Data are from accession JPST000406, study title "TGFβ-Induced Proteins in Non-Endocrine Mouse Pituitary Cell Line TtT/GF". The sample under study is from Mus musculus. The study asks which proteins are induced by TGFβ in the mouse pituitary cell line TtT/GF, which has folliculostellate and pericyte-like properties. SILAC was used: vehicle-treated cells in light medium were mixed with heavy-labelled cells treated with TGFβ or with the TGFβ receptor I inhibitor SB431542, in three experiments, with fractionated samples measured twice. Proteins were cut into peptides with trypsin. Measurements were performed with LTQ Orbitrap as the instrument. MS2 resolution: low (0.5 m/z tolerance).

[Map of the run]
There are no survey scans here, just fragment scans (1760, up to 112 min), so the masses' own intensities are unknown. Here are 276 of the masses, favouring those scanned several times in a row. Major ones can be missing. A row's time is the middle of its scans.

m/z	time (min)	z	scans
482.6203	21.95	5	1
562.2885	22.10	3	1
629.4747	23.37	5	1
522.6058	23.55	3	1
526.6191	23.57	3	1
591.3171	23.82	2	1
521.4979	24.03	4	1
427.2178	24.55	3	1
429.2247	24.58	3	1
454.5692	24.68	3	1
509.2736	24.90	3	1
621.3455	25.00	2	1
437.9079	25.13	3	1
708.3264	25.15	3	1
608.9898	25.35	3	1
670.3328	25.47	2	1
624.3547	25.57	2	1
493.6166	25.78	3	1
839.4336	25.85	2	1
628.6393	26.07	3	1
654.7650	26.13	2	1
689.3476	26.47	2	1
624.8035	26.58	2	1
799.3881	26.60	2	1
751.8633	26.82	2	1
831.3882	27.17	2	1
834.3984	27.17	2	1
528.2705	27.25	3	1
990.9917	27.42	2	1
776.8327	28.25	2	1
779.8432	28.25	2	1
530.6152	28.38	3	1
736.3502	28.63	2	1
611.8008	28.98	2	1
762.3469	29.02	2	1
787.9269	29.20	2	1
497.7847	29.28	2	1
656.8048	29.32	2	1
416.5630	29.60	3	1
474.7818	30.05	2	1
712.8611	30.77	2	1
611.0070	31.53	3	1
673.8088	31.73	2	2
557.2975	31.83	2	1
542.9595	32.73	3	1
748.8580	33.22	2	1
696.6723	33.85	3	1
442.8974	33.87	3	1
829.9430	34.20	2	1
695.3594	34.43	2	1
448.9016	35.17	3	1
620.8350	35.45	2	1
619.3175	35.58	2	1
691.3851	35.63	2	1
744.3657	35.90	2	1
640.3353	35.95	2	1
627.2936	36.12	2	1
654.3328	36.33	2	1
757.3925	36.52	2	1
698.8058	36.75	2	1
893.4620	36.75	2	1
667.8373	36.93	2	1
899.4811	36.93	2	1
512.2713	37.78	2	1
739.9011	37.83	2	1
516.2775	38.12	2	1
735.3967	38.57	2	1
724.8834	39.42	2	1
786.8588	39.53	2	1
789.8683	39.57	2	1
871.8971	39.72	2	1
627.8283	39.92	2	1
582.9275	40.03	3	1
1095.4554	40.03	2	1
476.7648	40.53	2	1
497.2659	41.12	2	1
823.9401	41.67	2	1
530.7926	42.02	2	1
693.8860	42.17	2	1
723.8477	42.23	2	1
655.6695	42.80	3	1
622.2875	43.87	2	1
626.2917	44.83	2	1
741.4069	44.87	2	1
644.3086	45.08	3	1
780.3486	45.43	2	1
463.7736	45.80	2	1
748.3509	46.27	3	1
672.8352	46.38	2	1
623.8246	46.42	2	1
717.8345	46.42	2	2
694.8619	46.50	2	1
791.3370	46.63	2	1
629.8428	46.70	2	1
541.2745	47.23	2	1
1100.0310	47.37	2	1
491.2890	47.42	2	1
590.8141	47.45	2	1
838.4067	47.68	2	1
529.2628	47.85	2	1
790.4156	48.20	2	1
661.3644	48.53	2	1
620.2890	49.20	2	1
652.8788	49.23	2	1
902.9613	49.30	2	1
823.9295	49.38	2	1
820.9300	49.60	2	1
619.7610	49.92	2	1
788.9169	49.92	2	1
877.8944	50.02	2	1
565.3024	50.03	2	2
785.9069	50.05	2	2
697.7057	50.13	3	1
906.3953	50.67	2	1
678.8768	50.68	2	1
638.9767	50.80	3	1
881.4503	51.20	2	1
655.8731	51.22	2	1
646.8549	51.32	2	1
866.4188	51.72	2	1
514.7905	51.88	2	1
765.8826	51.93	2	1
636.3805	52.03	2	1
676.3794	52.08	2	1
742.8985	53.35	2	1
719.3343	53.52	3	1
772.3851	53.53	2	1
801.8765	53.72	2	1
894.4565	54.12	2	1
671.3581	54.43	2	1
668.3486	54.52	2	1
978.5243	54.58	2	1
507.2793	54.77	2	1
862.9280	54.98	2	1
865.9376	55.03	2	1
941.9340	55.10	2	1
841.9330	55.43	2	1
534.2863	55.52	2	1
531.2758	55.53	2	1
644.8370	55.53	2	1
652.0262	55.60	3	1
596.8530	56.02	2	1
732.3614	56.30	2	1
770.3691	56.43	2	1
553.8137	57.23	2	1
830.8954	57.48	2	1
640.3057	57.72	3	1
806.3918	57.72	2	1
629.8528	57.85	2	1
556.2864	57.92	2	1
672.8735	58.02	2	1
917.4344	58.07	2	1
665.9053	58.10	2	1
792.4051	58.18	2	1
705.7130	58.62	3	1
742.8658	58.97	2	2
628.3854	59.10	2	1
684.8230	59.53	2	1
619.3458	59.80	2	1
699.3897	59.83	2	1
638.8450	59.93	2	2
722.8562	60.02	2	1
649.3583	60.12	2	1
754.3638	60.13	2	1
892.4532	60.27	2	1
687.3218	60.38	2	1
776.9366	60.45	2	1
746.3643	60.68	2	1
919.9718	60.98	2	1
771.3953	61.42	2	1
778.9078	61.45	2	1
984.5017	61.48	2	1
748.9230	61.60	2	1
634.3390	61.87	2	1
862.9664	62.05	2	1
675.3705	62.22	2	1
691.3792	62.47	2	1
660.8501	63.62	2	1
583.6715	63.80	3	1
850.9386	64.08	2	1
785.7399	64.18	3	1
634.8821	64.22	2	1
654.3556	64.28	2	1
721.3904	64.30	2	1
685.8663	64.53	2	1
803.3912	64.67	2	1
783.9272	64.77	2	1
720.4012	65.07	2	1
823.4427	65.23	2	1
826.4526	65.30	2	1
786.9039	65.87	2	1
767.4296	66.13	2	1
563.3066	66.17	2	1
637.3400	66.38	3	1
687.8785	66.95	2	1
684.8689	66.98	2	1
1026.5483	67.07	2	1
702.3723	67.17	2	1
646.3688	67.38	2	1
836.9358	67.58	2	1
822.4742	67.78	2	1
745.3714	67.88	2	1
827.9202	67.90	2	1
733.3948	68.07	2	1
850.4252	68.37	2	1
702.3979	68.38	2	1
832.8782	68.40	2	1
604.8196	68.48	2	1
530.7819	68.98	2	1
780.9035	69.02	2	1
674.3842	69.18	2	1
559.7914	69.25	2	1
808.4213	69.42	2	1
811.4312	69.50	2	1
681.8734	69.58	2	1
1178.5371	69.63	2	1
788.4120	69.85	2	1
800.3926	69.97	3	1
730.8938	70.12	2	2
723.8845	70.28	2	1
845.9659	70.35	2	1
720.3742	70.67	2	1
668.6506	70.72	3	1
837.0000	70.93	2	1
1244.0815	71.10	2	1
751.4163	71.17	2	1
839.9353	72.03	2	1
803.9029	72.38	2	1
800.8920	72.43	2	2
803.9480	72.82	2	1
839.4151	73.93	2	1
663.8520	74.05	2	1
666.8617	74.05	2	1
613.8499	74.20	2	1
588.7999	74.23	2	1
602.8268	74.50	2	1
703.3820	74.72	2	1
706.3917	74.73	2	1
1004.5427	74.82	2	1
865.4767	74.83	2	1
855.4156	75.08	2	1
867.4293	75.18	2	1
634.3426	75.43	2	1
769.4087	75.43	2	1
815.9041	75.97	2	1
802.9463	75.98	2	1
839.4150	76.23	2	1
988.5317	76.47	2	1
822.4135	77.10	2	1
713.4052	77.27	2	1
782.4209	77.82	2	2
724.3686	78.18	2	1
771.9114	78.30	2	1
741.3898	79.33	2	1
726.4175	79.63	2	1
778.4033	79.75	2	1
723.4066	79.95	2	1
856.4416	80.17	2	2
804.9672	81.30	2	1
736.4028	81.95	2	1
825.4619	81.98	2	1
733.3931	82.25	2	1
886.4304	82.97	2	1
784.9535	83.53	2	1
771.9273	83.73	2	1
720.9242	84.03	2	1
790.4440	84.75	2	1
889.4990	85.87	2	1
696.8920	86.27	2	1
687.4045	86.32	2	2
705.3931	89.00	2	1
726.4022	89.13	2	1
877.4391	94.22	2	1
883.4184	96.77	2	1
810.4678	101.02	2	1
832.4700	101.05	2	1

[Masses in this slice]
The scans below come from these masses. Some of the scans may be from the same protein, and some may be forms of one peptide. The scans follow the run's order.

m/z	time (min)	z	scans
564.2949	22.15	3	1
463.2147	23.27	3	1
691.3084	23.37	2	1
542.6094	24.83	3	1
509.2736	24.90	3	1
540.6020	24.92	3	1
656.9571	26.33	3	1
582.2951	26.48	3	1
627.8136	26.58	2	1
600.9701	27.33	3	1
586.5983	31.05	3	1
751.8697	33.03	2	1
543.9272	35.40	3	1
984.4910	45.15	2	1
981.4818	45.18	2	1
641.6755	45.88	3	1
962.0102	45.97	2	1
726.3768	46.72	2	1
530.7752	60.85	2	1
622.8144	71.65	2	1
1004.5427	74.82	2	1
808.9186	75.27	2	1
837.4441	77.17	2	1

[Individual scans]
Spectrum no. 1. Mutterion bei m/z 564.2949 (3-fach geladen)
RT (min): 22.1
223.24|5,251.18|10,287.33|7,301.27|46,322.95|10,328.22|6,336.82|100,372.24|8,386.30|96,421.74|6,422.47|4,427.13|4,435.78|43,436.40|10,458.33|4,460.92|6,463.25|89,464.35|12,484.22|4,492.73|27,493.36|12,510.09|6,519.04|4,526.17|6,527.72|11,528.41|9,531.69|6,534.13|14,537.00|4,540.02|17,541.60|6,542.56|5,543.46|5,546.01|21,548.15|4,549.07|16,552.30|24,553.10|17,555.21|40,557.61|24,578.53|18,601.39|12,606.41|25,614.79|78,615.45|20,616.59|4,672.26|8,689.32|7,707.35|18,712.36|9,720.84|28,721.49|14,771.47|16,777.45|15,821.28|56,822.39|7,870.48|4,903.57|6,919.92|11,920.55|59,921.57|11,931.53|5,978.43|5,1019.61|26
Leading candidate: HIVNHAVVNEDPNAR[+6.0201]
How sure: 0.99
Source protein: Kinesin family member 13B (Kif13b, A0A286YCV9)
Fragment assignments: 463.25: y4, 578.53: y5, 707.35: y6, 821.28: y7, 920.55: y8, 460.92: y8++, 1019.61: y9, 546.01: y10++, 777.45: y14++, 251.18: b2, 601.39: b5, 301.27: b5++, 672.26: b6, 336.82: b6++, 771.47: b7, 386.30: b7++, 870.48: b8, 435.78: b8++, 492.73: b9++, 557.61: b10++, 372.24: b10+++, 689.32: y6-H2O, 223.24: a2, 614.79: b11++ or y11++, 720.84: y13++ or b13++, 822.39: y7 iso1, 921.57: y8 iso1

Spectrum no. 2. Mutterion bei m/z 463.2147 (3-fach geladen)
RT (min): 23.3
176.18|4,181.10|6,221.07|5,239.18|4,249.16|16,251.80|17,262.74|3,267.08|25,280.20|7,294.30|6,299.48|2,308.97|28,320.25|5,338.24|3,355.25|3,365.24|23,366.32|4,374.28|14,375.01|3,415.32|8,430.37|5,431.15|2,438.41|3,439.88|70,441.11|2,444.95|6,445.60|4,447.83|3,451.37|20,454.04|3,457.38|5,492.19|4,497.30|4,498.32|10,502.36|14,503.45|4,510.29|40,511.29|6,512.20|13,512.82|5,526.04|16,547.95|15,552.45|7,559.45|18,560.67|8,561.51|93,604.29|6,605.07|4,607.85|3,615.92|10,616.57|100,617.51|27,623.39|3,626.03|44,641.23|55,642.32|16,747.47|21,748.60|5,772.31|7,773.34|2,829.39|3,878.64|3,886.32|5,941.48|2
Leading candidate: HEAGDMMGGHAIR[+6.0201]
How sure: 0.99
Source protein: Cathepsin B (Ctsb, P10605)
Fragment assignments: 181.10: y1, 294.30: y2, 365.24: y3, 502.36: y4, 251.80: y4++, 559.45: y5, 616.57: y6, 308.97: y6++, 747.47: y7, 374.28: y7++, 439.88: y8++, 497.30: y9++, 526.04: y10++, 561.51: y11++, 626.03: y12++, 267.08: b2, 338.24: b3, 510.29: b5, 641.23: b6, 772.31: b7, 829.39: b8, 415.32: b8++, 886.32: b9, 512.20: b10++, 547.95: b11++, 604.29: b12++, 249.16: b2-H2O, 320.25: b3-H2O, 492.19: b5-H2O, 239.18: a2, 366.32: y3 iso1, 503.45: y4 iso1, 511.29: b5 iso1, 617.51: y6 iso1, 642.32: b6 iso1, 748.60: y7 iso1, 773.34: b7 iso1

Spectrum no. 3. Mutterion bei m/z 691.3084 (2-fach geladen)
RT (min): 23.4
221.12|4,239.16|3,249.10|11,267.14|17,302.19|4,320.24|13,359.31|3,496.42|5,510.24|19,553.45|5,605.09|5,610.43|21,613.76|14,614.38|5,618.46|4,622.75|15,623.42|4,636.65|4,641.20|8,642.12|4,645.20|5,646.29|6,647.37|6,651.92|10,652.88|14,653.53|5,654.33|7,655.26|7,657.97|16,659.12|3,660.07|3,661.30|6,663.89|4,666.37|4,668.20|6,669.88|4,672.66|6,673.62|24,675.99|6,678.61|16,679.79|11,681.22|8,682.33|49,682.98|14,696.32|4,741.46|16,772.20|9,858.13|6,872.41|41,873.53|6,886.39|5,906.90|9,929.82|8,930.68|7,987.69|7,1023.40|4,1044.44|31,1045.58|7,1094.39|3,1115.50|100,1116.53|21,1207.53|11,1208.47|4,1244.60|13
Against scan 2, this peptide measures about 6.02 Da lighter. Recurring here: that scan's b2, b5, b6, b7 and b9. Moved by the same mass: that scan's y3 to 359.31, y4 to 496.42, y5 to 553.45, y6 to 610.43, y7 to 741.46.
Leading candidate: HEAGDMMGGHAIR
How sure: 0.99
Source protein: Cathepsin B (Ctsb, P10605)
Fragment assignments: 359.31: y3, 496.42: y4, 553.45: y5, 610.43: y6, 741.46: y7, 872.41: y8, 1044.44: y10, 1115.50: y11, 1244.60: y12, 622.75: y12++, 267.14: b2, 510.24: b5, 641.20: b6, 772.20: b7, 886.39: b9, 1023.40: b10, 1094.39: b11, 1207.53: b12, 613.76: y12-H2O++, 249.10: b2-H2O, 320.24: b3-H2O, 239.16: a2, 682.33: precursor-H2O++, 642.12: b6 iso1, 873.53: y8 iso1, 1045.58: y10 iso1, 1116.53: y11 iso1, 1208.47: b12 iso1

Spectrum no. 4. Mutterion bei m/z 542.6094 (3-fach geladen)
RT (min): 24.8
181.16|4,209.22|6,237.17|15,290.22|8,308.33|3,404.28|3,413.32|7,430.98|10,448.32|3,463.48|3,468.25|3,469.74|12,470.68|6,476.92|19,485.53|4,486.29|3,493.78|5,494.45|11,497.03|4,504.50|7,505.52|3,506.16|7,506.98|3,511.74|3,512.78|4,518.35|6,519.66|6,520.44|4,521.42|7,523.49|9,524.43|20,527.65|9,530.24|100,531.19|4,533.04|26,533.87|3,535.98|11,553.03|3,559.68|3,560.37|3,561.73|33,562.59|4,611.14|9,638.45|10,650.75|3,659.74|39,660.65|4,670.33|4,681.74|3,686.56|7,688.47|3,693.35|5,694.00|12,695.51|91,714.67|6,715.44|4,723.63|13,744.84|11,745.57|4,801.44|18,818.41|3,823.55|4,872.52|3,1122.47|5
Leading candidate: HVAPVPSHYDVQDR[+6.0201]
How sure: 0.99
Source protein: Motile sperm domain-containing protein 3 (Mospd3, Q8BGG6)
Fragment assignments: 181.16: y1, 523.49: y4, 638.45: y5, 801.44: y6, 469.74: y7++, 561.73: y9++, 659.74: y11++, 695.51: y12++, 744.84: y13++, 237.17: b2, 308.33: b3, 688.47: b7, 413.32: b8++, 723.63: b13++, 290.22: b3-H2O, 209.22: a2

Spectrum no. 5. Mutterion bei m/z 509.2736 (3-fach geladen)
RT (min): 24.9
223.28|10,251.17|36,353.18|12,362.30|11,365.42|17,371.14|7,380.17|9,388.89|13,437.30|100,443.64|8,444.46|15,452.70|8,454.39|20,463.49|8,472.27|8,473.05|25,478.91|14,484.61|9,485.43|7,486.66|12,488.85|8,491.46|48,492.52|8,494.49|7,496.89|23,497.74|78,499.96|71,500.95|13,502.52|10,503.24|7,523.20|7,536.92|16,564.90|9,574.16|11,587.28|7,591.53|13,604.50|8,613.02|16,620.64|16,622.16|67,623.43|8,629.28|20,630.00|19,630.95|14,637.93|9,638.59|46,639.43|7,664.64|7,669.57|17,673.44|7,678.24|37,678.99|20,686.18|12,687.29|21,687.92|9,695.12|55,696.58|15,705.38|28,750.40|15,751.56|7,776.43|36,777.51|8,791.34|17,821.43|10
Leading candidate: HLEELQANHTSLK[+6.0201]
How sure: 0.99
Source protein: Coiled-coil domain-containing protein 93 (Ccdc93, Q7TQK5)
Fragment assignments: 454.39: y4, 705.38: y6, 776.43: y7, 388.89: y7++, 638.59: y11++, 695.12: y12++, 251.17: b2, 380.17: b3, 750.40: b6, 821.43: b7, 536.92: b9++, 587.28: b10++, 437.30: y4-NH3, 353.18: y3 or y6++, 503.24: precursor-H2O+++, 751.56: b6 iso1, 777.51: y7 iso1

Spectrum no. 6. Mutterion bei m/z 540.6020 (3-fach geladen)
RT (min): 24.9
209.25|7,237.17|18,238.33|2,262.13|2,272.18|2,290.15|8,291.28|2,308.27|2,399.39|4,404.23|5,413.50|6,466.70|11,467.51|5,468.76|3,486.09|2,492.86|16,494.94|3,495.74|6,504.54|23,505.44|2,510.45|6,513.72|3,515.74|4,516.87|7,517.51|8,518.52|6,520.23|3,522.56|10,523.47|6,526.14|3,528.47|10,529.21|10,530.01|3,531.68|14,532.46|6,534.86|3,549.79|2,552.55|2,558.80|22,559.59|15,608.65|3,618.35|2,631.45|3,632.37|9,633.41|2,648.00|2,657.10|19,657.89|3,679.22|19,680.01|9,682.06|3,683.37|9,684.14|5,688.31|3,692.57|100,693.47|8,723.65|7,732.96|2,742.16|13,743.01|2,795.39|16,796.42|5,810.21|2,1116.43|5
Compared with scan 4, this peptide measures about 6.02 Da lighter. The peaks in common include that scan's b2 and b3. Moved by the same mass, divided by the ion's charge: that scan's y5 to 632.37, y6 to 795.39, y7++ to 466.70, y9++ to 558.80, y12++ to 692.57.
Leading candidate: HVAPVPSHYDVQDR
How sure: 0.99
Source protein: Motile sperm domain-containing protein 3 (Mospd3, Q8BGG6)
Fragment assignments: 632.37: y5, 795.39: y6, 466.70: y7++, 510.45: y8++, 558.80: y9++, 692.57: y12++, 742.16: y13++, 237.17: b2, 308.27: b3, 272.18: y2-H2O, 683.37: y12-H2O++, 209.25: a2, 657.10: y11++ or b12-H2O++, 633.41: y5 iso1, 796.42: y6 iso1

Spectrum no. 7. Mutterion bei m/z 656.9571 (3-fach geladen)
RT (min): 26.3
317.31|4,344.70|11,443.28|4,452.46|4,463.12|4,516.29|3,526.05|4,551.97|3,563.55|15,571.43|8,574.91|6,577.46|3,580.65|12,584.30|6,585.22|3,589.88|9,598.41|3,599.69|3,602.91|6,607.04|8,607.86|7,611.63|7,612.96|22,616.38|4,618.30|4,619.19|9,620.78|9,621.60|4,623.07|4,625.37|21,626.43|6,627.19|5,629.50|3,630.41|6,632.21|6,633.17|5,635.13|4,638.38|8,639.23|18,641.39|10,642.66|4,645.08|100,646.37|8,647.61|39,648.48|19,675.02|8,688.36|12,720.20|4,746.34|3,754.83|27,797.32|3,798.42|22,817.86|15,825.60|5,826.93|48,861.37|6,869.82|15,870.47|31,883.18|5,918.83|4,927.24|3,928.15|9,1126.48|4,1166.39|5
Leading candidate: GGDSGSC[+57.0215]VAFQNTPGSEHR[+6.0201]
How sure: 0.99
Source protein: Lamina-associated polypeptide 2, isoforms alpha/zeta (Tmpo, Q61033)
Fragment assignments: 688.36: y6, 589.88: y10++, 625.37: y11++, 675.02: y12++, 754.83: y13++, 798.42: y14++, 826.93: y15++, 870.47: y16++, 928.15: y17++, 619.19: y17+++, 720.20: b8, 641.39: b13++, 344.70: y6++ or y9+++, 580.65: y16+++ or y10-H2O++

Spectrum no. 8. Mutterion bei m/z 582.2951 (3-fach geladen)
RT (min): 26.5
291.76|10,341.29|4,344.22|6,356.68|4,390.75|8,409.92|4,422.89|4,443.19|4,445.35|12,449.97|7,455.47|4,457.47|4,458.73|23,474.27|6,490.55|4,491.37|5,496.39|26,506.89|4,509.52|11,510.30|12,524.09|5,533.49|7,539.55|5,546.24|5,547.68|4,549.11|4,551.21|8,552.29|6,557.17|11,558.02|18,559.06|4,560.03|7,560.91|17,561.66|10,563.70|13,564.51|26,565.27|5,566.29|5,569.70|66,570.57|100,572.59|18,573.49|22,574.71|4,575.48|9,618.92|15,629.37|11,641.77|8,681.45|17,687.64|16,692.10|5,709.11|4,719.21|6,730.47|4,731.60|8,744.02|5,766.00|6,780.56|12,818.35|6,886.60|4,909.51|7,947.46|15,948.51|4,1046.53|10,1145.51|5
Leading candidate: EEIHNNVEVVHTYR[+6.0201]
How sure: 0.99
Source protein: Protein NDRG1 (Ndrg1, Q62433)
Fragment assignments: 445.35: y3, 291.76: y4++, 681.45: y5, 780.56: y6, 390.75: y6++, 909.51: y7, 455.47: y7++, 618.92: y10++, 687.64: y11++, 458.73: y11+++, 744.02: y12++, 509.52: b4, 564.51: y4-H2O, 491.37: b4-H2O, 947.46: b8-H2O, 1046.53: b9-H2O, 573.49: b10-H2O++

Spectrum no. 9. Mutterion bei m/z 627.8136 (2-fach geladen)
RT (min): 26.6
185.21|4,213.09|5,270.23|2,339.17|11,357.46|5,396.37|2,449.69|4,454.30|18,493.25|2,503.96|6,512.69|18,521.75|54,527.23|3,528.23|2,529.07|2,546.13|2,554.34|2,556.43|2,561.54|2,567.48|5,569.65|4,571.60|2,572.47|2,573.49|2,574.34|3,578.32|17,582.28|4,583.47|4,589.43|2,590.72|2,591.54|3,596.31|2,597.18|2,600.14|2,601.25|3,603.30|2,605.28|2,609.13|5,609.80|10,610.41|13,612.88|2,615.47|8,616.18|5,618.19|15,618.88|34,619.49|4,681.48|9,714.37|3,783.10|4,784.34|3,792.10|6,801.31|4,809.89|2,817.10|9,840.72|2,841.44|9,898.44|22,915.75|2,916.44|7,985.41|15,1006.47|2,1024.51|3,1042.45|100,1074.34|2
Leading candidate: VIGSGC[+57.0215]NLDSAR[+6.0201]
How sure: 0.99
Source protein: L-lactate dehydrogenase A chain (Ldha, P06151) (or a close relative)
Fragment assignments: 454.30: y4, 567.48: y5, 681.48: y6, 841.44: y7, 898.44: y8, 449.69: y8++, 985.41: y9, 493.25: y9++, 1042.45: y10, 521.75: y10++, 578.32: y11++, 213.09: b2, 574.34: b6, 801.31: b8, 916.44: b9, 1074.34: b11, 1024.51: y10-H2O, 512.69: y10-H2O++, 185.21: a2, 339.17: y3 or b4-H2O, 618.88: precursor-H2O++

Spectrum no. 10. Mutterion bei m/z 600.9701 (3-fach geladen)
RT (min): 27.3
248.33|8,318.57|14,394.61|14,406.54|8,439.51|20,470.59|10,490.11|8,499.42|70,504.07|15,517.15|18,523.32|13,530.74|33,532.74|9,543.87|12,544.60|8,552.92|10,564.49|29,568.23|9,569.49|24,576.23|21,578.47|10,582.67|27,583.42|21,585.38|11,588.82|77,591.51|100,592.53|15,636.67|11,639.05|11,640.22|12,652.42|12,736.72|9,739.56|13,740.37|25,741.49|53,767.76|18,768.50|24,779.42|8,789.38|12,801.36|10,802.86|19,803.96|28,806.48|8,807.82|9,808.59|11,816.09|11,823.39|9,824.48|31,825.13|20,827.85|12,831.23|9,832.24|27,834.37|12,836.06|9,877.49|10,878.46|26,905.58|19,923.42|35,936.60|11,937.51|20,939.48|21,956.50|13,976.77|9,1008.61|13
Leading candidate: HGAGAEISTVHPEQYAK[+6.0201]
How sure: 0.99
Source protein: Phosphatidylinositol 5-phosphate 4-kinase type-2 gamma (Pip4k2c, Q91XU3)
Fragment assignments: 741.49: y6, 878.46: y7, 583.42: y10++, 640.22: y11++, 768.50: y14++, 803.96: y15++, 523.32: b6, 824.48: b9, 923.42: b10, 530.74: b11++, 789.38: b15++, 825.13: b16++, 248.33: b3-H2O

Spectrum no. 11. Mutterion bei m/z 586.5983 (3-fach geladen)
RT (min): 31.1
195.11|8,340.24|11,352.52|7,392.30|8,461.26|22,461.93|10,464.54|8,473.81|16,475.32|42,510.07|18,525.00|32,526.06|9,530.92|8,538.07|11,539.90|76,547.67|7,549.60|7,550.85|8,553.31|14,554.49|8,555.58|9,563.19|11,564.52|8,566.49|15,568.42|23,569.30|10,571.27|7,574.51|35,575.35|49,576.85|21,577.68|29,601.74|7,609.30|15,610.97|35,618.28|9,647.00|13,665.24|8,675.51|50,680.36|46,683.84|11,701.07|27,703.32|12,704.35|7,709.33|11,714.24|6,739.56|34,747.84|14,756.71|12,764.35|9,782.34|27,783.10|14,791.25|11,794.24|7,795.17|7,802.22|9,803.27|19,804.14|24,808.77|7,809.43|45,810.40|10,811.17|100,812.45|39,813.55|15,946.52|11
Leading candidate: HGYFC[+57.0215]FHEAAEQQK[+6.0201]
How sure: 0.99
Source protein: Protein Niban 1 (Niban1, Q3UW53)
Fragment assignments: 609.30: y5, 680.36: y6, 809.43: y7, 946.52: y8, 473.81: y8++, 547.67: y9++, 701.07: y11++, 782.34: y12++, 811.17: y13++, 195.11: b2, 665.24: b5, 812.45: b6, 475.32: b7++, 539.90: b8++, 575.35: b9++, 610.97: b10++, 675.51: b11++, 739.56: b12++, 803.27: b13++, 392.30: y3-NH3, 340.24: b3-H2O, 530.92: b8-H2O++, 601.74: b10-H2O++, 810.40: y7 iso1, 813.55: b6 iso1

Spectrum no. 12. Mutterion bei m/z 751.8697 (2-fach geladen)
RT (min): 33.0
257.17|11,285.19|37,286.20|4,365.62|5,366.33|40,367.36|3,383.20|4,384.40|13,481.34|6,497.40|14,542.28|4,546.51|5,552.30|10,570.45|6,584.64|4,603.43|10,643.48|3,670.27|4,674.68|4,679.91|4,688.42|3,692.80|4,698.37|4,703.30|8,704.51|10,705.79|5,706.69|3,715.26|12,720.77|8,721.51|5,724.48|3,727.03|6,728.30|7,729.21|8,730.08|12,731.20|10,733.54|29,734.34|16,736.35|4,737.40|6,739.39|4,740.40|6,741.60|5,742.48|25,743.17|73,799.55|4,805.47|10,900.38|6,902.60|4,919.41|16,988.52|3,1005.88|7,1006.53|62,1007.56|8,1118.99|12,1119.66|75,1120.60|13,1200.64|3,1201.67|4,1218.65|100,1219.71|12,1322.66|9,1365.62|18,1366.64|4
Leading candidate: HFVISNTTGYSDR[+6.0201]
How sure: 0.99
Source protein: Protein farnesyltransferase/geranylgeranyltransferase type-1 subunit alpha (Fnta, Q61239)
Fragment assignments: 383.20: y3, 603.43: y5, 704.51: y6, 805.47: y7, 919.41: y8, 1006.53: y9, 1119.66: y10, 1218.65: y11, 1365.62: y12, 285.19: b2, 384.40: b3, 497.40: b4, 698.37: b6, 799.55: b7, 900.38: b8, 1322.66: b12, 988.52: y9-H2O, 1200.64: y11-H2O, 1201.67: y11-NH3, 366.33: b3-H2O, 257.17: a2, 743.17: precursor-H2O++, 367.36: b3-H2O iso1, 1007.56: y9 iso1, 1219.71: y11 iso1, 1366.64: y12 iso1

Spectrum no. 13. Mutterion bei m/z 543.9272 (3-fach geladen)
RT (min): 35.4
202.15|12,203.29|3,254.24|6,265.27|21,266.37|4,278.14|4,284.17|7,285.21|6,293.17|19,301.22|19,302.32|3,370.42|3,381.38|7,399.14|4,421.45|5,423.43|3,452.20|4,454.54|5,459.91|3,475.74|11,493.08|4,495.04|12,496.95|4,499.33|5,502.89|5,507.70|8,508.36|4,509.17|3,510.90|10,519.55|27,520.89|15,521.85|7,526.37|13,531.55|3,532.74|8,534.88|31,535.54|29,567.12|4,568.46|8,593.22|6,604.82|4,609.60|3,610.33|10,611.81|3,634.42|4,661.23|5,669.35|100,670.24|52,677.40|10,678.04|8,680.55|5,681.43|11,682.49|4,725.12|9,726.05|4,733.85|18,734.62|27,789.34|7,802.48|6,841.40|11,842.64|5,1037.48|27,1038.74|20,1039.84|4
Leading candidate: YEYHPVC[+57.0215]ADLQTK[+6.0201]
How sure: 0.99
Source protein: MICOS complex subunit Mic19 (Chchd3, Q9CRB9)
Fragment assignments: 254.24: y2, 610.33: y5, 681.43: y6, 841.40: y7, 421.45: y7++, 1037.48: y9, 519.55: y9++, 669.35: y11++, 733.85: y12++, 293.17: b2, 593.22: b4, 789.34: b6, 510.90: b8++, 568.46: b9++, 682.49: y6 iso1

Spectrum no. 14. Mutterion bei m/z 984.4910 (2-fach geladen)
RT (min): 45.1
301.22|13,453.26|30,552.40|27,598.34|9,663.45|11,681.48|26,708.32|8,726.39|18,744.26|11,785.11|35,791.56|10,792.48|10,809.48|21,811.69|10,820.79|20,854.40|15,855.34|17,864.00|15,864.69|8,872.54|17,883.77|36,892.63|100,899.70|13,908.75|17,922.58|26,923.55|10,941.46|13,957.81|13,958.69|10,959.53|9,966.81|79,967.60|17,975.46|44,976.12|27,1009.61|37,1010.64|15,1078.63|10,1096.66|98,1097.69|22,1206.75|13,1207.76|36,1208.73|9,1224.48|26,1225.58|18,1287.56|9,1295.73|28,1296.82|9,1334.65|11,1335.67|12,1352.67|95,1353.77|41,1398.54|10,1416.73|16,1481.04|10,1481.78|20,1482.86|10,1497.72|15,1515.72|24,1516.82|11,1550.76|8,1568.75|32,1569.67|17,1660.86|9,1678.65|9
Leading candidate: AIGSASEGAQSSLQEVYHK[+6.0201]
How sure: 0.99
Source protein: Proteasome subunit alpha type-5 (Psma5, Q9Z2U1)
Fragment assignments: 453.26: y3, 552.40: y4, 681.48: y5, 809.48: y6, 922.58: y7, 1009.61: y8, 1096.66: y9, 1295.73: y11, 1352.67: y12, 1481.78: y13, 1568.75: y14, 785.11: y14++, 864.00: y16++, 892.63: y17++, 744.26: b9, 872.54: b10, 959.53: b11, 1287.56: b14, 1416.73: b15, 1515.72: b16, 663.45: y5-H2O, 791.56: y6-H2O, 792.48: y6-NH3, 1078.63: y9-H2O, 1335.67: y12-NH3, 1550.76: y14-H2O, 598.34: b7-H2O, 726.39: b9-H2O, 854.40: b10-H2O, 941.46: b11-H2O, 1497.72: b16-H2O, 1660.86: b17-H2O, 301.22: a4, 975.46: precursor-H2O++, 923.55: y7 iso1, 1010.64: y8 iso1, 1097.69: y9 iso1, 1296.82: y11 iso1, 1353.77: y12 iso1, 1482.86: y13 iso1, 1516.82: b16 iso1, 1569.67: y14 iso1

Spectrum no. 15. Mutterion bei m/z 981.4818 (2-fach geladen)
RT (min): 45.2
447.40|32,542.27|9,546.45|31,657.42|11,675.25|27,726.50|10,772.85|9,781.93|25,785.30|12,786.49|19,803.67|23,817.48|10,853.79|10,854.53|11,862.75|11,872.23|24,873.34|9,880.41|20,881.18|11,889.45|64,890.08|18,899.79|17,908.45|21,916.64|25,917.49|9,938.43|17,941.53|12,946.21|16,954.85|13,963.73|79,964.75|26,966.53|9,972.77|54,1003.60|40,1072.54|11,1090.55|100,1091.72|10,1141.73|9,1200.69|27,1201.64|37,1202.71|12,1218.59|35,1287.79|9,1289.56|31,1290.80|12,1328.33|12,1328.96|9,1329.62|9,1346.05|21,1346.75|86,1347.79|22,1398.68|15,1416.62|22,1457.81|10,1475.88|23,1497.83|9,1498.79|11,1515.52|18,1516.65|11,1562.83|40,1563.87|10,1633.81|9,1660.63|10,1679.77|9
Against scan 14, this peptide measures about 6.02 Da lighter. The peaks in common include that scan's b14 and b15. Moved by the same mass: scan 14's y3 to 447.40, y4 to 546.45, y5 to 675.25, y6 to 803.67, y7 to 916.64.
Leading candidate: AIGSASEGAQSSLQEVYHK
How sure: 0.99
Source protein: Proteasome subunit alpha type-5 (Psma5, Q9Z2U1)
Fragment assignments: 447.40: y3, 546.45: y4, 675.25: y5, 803.67: y6, 916.64: y7, 1003.60: y8, 1090.55: y9, 1218.59: y10, 1289.56: y11, 1346.75: y12, 1475.88: y13, 1562.83: y14, 781.93: y14++, 1633.81: y15, 817.48: y15++, 889.45: y17++, 946.21: y18++, 1287.79: b14, 1416.62: b15, 657.42: y5-H2O, 786.49: y6-NH3, 1072.54: y9-H2O, 1200.69: y10-H2O, 1201.64: y10-NH3, 1329.62: y12-NH3, 1457.81: y13-H2O, 726.50: b9-H2O, 854.53: b10-H2O, 941.53: b11-H2O, 1141.73: b13-H2O, 1398.68: b15-H2O, 1497.83: b16-H2O, 1498.79: b16-NH3, 972.77: precursor-H2O++, 917.49: y7 iso1, 1091.72: y9 iso1, 1202.71: y10-NH3 iso1, 1347.79: y12 iso1, 1563.87: y14 iso1

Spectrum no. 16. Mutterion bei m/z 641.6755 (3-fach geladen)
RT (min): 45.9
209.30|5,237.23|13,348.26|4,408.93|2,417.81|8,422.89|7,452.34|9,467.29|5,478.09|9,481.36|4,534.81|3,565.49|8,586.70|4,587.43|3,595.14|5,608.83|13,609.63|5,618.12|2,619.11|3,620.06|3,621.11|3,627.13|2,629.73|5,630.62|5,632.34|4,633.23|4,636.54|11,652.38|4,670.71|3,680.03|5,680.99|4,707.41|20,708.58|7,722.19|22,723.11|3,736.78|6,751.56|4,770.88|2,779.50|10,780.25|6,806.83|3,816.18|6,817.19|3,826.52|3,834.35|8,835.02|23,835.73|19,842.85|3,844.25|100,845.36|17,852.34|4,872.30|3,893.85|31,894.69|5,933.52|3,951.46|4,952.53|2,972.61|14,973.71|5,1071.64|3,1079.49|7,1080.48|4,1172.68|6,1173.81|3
Leading candidate: HVEDGNVTVQHAALSALR[+6.0201]
How sure: 0.99
Source protein: Rap1 GTPase-GDP dissociation stimulator 1 (Rap1gds1, E9Q912)
Fragment assignments: 452.34: y4, 565.49: y5, 707.41: y7, 972.61: y9, 1071.64: y10, 1172.68: y11, 722.19: y14++, 779.50: y15++, 844.25: y16++, 893.85: y17++, 237.23: b2, 481.36: b4, 652.38: b6, 751.56: b7, 852.34: b8, 951.46: b9, 1079.49: b10, 608.83: b11++, 680.03: b13++, 826.52: y8-H2O, 478.09: y9-H2O++, 835.02: y16-H2O++, 834.35: b8-H2O, 417.81: b8-H2O++, 933.52: b9-H2O, 636.54: y6 or y12++, 708.58: y7 iso1, 952.53: b9 iso1, 973.71: y9 iso1, 1080.48: b10 iso1, 1173.81: y11 iso1

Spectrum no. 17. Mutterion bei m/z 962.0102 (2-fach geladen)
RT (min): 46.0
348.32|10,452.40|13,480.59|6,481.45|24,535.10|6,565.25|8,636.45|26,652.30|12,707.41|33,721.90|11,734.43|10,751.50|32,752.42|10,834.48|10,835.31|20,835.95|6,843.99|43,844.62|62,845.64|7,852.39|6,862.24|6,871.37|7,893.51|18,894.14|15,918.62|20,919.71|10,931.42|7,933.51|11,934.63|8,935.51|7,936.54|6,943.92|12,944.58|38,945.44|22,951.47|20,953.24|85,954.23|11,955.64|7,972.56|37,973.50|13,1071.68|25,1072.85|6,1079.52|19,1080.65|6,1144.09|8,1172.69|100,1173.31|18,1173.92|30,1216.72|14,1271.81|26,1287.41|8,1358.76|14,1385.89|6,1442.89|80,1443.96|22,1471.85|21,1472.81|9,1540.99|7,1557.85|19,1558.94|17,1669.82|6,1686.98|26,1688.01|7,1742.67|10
Same neutral mass as scan 16, in a different charge state and at about the same time. The peaks in common include that scan's y4, y7, y9, y10, y11, y14++, y16++ and y17++.
Leading candidate: HVEDGNVTVQHAALSALR[+6.0201]
How sure: 0.99
Source protein: Rap1 GTPase-GDP dissociation stimulator 1 (Rap1gds1, E9Q912)
Fragment assignments: 452.40: y4, 636.45: y6, 707.41: y7, 844.62: y8, 972.56: y9, 1071.68: y10, 1172.69: y11, 1271.81: y12, 1385.89: y13, 1442.89: y14, 721.90: y14++, 1557.85: y15, 1686.98: y16, 843.99: y16++, 893.51: y17++, 481.45: b4, 652.30: b6, 751.50: b7, 852.39: b8, 951.47: b9, 1079.52: b10, 1216.72: b11, 1358.76: b13, 1471.85: b14, 955.64: y9-NH3, 1669.82: y16-NH3, 734.43: b7-NH3, 834.48: b8-H2O, 835.31: b8-NH3, 933.51: b9-H2O, 348.32: y3-NH3 or b3-H2O, 953.24: precursor-H2O++, 752.42: b7 iso1, 845.64: y8 iso1, 934.63: b9-H2O iso1, 973.50: y9 iso1, 1072.85: y10 iso1, 1080.65: b10 iso1, 1443.96: y14 iso1, 1472.81: b14 iso1, 1558.94: y15 iso1, 1688.01: y16 iso1

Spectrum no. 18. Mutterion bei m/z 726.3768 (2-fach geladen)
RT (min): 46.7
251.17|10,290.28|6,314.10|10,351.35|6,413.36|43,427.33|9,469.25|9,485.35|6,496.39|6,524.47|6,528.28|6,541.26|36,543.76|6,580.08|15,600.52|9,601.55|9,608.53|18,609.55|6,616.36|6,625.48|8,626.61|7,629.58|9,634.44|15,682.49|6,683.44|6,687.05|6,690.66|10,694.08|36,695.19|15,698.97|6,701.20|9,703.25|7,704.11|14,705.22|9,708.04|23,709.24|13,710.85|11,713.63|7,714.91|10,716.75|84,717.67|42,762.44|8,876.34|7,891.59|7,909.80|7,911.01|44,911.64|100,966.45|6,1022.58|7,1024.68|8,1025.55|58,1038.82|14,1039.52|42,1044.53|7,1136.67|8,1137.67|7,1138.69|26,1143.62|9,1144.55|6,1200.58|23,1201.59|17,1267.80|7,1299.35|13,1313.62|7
Leading candidate: AIEINPDSAQPYK[+6.0201]
How sure: 0.99
Source protein: Hsc70-interacting protein (St13, Q99L47)
Fragment assignments: 413.36: y3, 911.64: y8, 1025.55: y9, 1138.69: y10, 1267.80: y11, 634.44: y11++, 314.10: b3, 427.33: b4, 1039.52: b10, 1136.67: b11, 1022.58: b10-NH3, 541.26: y4 or b5, 1137.67: b11 iso1

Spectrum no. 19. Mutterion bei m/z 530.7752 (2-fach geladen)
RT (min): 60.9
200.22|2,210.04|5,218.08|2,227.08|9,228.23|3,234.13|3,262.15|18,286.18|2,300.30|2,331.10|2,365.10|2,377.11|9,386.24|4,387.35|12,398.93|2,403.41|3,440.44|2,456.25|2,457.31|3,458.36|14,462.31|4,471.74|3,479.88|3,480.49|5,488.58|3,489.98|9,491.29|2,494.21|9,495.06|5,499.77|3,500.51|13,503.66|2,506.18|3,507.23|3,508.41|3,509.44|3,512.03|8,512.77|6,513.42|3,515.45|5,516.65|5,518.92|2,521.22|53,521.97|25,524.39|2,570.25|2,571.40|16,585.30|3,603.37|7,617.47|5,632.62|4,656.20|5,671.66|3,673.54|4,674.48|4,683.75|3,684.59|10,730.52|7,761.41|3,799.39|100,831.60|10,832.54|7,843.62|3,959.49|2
Leading candidate: TC[+57.0215]DLLASFK[+6.0201]
How sure: 0.99
Source protein: Serpin B6 (Serpinb6, Q60854)
Fragment assignments: 300.30: y2, 387.35: y3, 458.36: y4, 571.40: y5, 684.59: y6, 799.39: y7, 959.49: y8, 262.15: b2, 377.11: b3, 603.37: b5, 674.48: b6, 761.41: b7, 585.30: b5-H2O, 234.13: a2

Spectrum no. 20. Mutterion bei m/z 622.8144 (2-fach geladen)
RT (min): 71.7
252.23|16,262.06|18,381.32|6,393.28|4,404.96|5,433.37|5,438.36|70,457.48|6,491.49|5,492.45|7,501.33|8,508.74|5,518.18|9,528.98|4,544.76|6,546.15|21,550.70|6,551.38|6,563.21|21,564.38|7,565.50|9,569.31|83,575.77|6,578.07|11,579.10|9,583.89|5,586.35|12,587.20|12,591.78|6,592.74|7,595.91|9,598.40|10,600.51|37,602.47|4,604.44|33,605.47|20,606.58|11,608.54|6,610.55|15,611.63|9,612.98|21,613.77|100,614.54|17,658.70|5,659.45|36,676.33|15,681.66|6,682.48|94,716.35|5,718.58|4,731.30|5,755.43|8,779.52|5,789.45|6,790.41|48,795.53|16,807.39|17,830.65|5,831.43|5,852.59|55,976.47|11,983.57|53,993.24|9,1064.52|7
Leading candidate: FNMGLLMGEAR[+6.0201]
How sure: 0.99
Source protein: Glutamine--tRNA ligase (Qars1, Q8BML9)
Fragment assignments: 252.23: y2, 381.32: y3, 438.36: y4, 569.31: y5, 682.48: y6, 795.53: y7, 852.59: y8, 983.57: y9, 492.45: y9++, 262.06: b2, 393.28: b3, 563.21: b5, 676.33: b6, 807.39: b7, 1064.52: b10, 551.38: y5-H2O, 433.37: b4-NH3, 546.15: b5-NH3, 789.45: b7-H2O, 790.41: b7-NH3, 976.47: b9-NH3, 779.52: a7, 613.77: precursor-H2O++, 564.38: b5 iso1

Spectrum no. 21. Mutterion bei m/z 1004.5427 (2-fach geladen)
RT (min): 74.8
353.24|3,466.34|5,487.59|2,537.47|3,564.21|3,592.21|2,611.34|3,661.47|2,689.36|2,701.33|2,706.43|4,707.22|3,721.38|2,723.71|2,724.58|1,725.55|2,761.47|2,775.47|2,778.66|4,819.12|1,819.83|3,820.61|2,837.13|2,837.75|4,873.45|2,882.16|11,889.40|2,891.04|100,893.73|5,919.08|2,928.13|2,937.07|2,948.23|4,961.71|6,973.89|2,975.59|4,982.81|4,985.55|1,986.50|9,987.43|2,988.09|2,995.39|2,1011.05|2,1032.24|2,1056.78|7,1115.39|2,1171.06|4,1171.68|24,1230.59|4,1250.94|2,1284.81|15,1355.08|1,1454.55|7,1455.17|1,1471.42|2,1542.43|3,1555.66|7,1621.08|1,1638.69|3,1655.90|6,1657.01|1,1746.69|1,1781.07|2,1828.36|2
Leading candidate: LNPQTGLIDYDQLALTAR[+6.0201]
How sure: 0.99
Source protein: Serine hydroxymethyltransferase, mitochondrial (Shmt2, Q9CZN7)
Fragment assignments: 353.24: y3, 466.34: y4, 893.73: y8, 1056.78: y9, 1171.68: y10, 1284.81: y11, 891.04: y16++, 948.23: y17++, 611.34: b6, 837.75: b8, 1230.59: b11, 1655.90: b15, 882.16: y16-H2O++, 706.43: b7-H2O, 1657.01: b15 iso1

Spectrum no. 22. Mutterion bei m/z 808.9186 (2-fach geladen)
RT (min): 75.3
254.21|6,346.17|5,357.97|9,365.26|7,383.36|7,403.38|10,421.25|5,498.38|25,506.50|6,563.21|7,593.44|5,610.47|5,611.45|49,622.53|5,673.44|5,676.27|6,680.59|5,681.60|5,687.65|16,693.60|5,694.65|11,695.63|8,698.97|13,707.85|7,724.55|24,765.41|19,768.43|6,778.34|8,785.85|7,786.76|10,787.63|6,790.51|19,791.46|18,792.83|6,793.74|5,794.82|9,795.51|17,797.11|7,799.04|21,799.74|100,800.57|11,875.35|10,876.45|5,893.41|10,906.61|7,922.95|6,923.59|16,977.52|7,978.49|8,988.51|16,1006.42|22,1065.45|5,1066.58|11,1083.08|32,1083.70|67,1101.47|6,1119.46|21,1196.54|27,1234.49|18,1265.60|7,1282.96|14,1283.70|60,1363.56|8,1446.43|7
Leading candidate: YGISLC[+57.0215]QAILDETK[+6.0201]
How sure: 0.99
Source protein: Annexin A1 (Anxa1, P10107)
Fragment assignments: 254.21: y2, 383.36: y3, 498.38: y4, 611.45: y5, 724.55: y6, 795.51: y7, 923.59: y8, 1083.70: y9, 1196.54: y10, 1283.70: y11, 698.97: y12++, 421.25: b4, 694.65: b6, 893.41: b8, 1006.42: b9, 1119.46: b10, 1234.49: b11, 1363.56: b12, 365.26: y3-H2O, 593.44: y5-H2O, 778.34: y7-NH3, 906.61: y8-NH3, 1065.45: y9-H2O, 1066.58: y9-NH3, 1265.60: y11-H2O, 403.38: b4-H2O, 676.27: b6-H2O, 875.35: b8-H2O, 988.51: b9-H2O, 506.50: a5, 978.49: a9, 799.74: precursor-H2O++

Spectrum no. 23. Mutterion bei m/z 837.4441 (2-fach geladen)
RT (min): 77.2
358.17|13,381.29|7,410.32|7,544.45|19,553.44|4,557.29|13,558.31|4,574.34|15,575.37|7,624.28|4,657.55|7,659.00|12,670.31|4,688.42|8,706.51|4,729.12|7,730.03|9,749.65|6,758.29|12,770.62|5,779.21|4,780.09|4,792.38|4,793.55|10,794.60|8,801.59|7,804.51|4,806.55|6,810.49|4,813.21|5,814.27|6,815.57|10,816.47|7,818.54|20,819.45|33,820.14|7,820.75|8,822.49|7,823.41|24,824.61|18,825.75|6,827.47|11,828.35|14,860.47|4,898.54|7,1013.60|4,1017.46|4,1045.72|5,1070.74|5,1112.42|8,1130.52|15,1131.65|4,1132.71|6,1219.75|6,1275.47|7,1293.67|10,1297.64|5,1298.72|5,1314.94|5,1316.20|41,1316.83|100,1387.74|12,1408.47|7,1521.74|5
Leading candidate: ASQAPSSFQLLYDLK[+6.0201]
How sure: 0.99
Source protein: C-1-tetrahydrofolate synthase, cytoplasmic (Mthfd1, Q922D8)
Fragment assignments: 381.29: y3, 544.45: y4, 657.55: y5, 770.62: y6, 898.54: y7, 1045.72: y8, 1132.71: y9, 1219.75: y10, 1316.83: y11, 659.00: y11++, 1387.74: y12, 358.17: b4, 1017.46: b10, 1130.52: b11, 1293.67: b12, 1521.74: b14, 1298.72: y11-H2O, 758.29: b8-H2O or y13++, 828.35: precursor-H2O++, 1131.65: b11 iso1

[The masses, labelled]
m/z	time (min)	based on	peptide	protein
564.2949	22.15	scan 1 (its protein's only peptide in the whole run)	HIVNHAVVNEDPNAR[+6.0201]	Kif13b (rests on one peptide)
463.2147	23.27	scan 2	HEAGDMMGGHAIR[+6.0201]	Ctsb
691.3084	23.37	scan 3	HEAGDMMGGHAIR	Ctsb
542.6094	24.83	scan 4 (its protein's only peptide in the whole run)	HVAPVPSHYDVQDR[+6.0201]	Mospd3 (rests on one peptide)
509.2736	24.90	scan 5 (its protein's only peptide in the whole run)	HLEELQANHTSLK[+6.0201]	Ccdc93 (rests on one peptide)
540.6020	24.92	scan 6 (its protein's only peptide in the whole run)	HVAPVPSHYDVQDR	Mospd3 (rests on one peptide)
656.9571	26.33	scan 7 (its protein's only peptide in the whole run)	GGDSGSC[+57.0215]VAFQNTPGSEHR[+6.0201]	Tmpo (rests on one peptide)
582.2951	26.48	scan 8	EEIHNNVEVVHTYR[+6.0201]	Ndrg1
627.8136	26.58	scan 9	VIGSGC[+57.0215]NLDSAR[+6.0201]	Ldha (or a close relative)
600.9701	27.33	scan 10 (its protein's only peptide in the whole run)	HGAGAEISTVHPEQYAK[+6.0201]	Pip4k2c (rests on one peptide)
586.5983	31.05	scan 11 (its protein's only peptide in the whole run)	HGYFC[+57.0215]FHEAAEQQK[+6.0201]	Niban1 (rests on one peptide)
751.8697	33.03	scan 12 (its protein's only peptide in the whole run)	HFVISNTTGYSDR[+6.0201]	Fnta (rests on one peptide)
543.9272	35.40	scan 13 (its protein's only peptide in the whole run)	YEYHPVC[+57.0215]ADLQTK[+6.0201]	Chchd3 (rests on one peptide)
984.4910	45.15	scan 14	AIGSASEGAQSSLQEVYHK[+6.0201]	Psma5
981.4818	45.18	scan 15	AIGSASEGAQSSLQEVYHK	Psma5
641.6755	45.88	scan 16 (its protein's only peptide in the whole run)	HVEDGNVTVQHAALSALR[+6.0201]	Rap1gds1 (rests on one peptide)
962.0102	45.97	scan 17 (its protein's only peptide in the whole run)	HVEDGNVTVQHAALSALR[+6.0201]	Rap1gds1 (rests on one peptide)
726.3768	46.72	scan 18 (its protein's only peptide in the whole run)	AIEINPDSAQPYK[+6.0201]	St13 (rests on one peptide)
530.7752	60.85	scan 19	TC[+57.0215]DLLASFK[+6.0201]	Serpinb6
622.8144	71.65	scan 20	FNMGLLMGEAR[+6.0201]	Qars1
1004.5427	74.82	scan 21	LNPQTGLIDYDQLALTAR[+6.0201]	Shmt2
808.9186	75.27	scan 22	YGISLC[+57.0215]QAILDETK[+6.0201]	Anxa1
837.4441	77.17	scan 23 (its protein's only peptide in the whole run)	ASQAPSSFQLLYDLK[+6.0201]	Mthfd1 (rests on one peptide)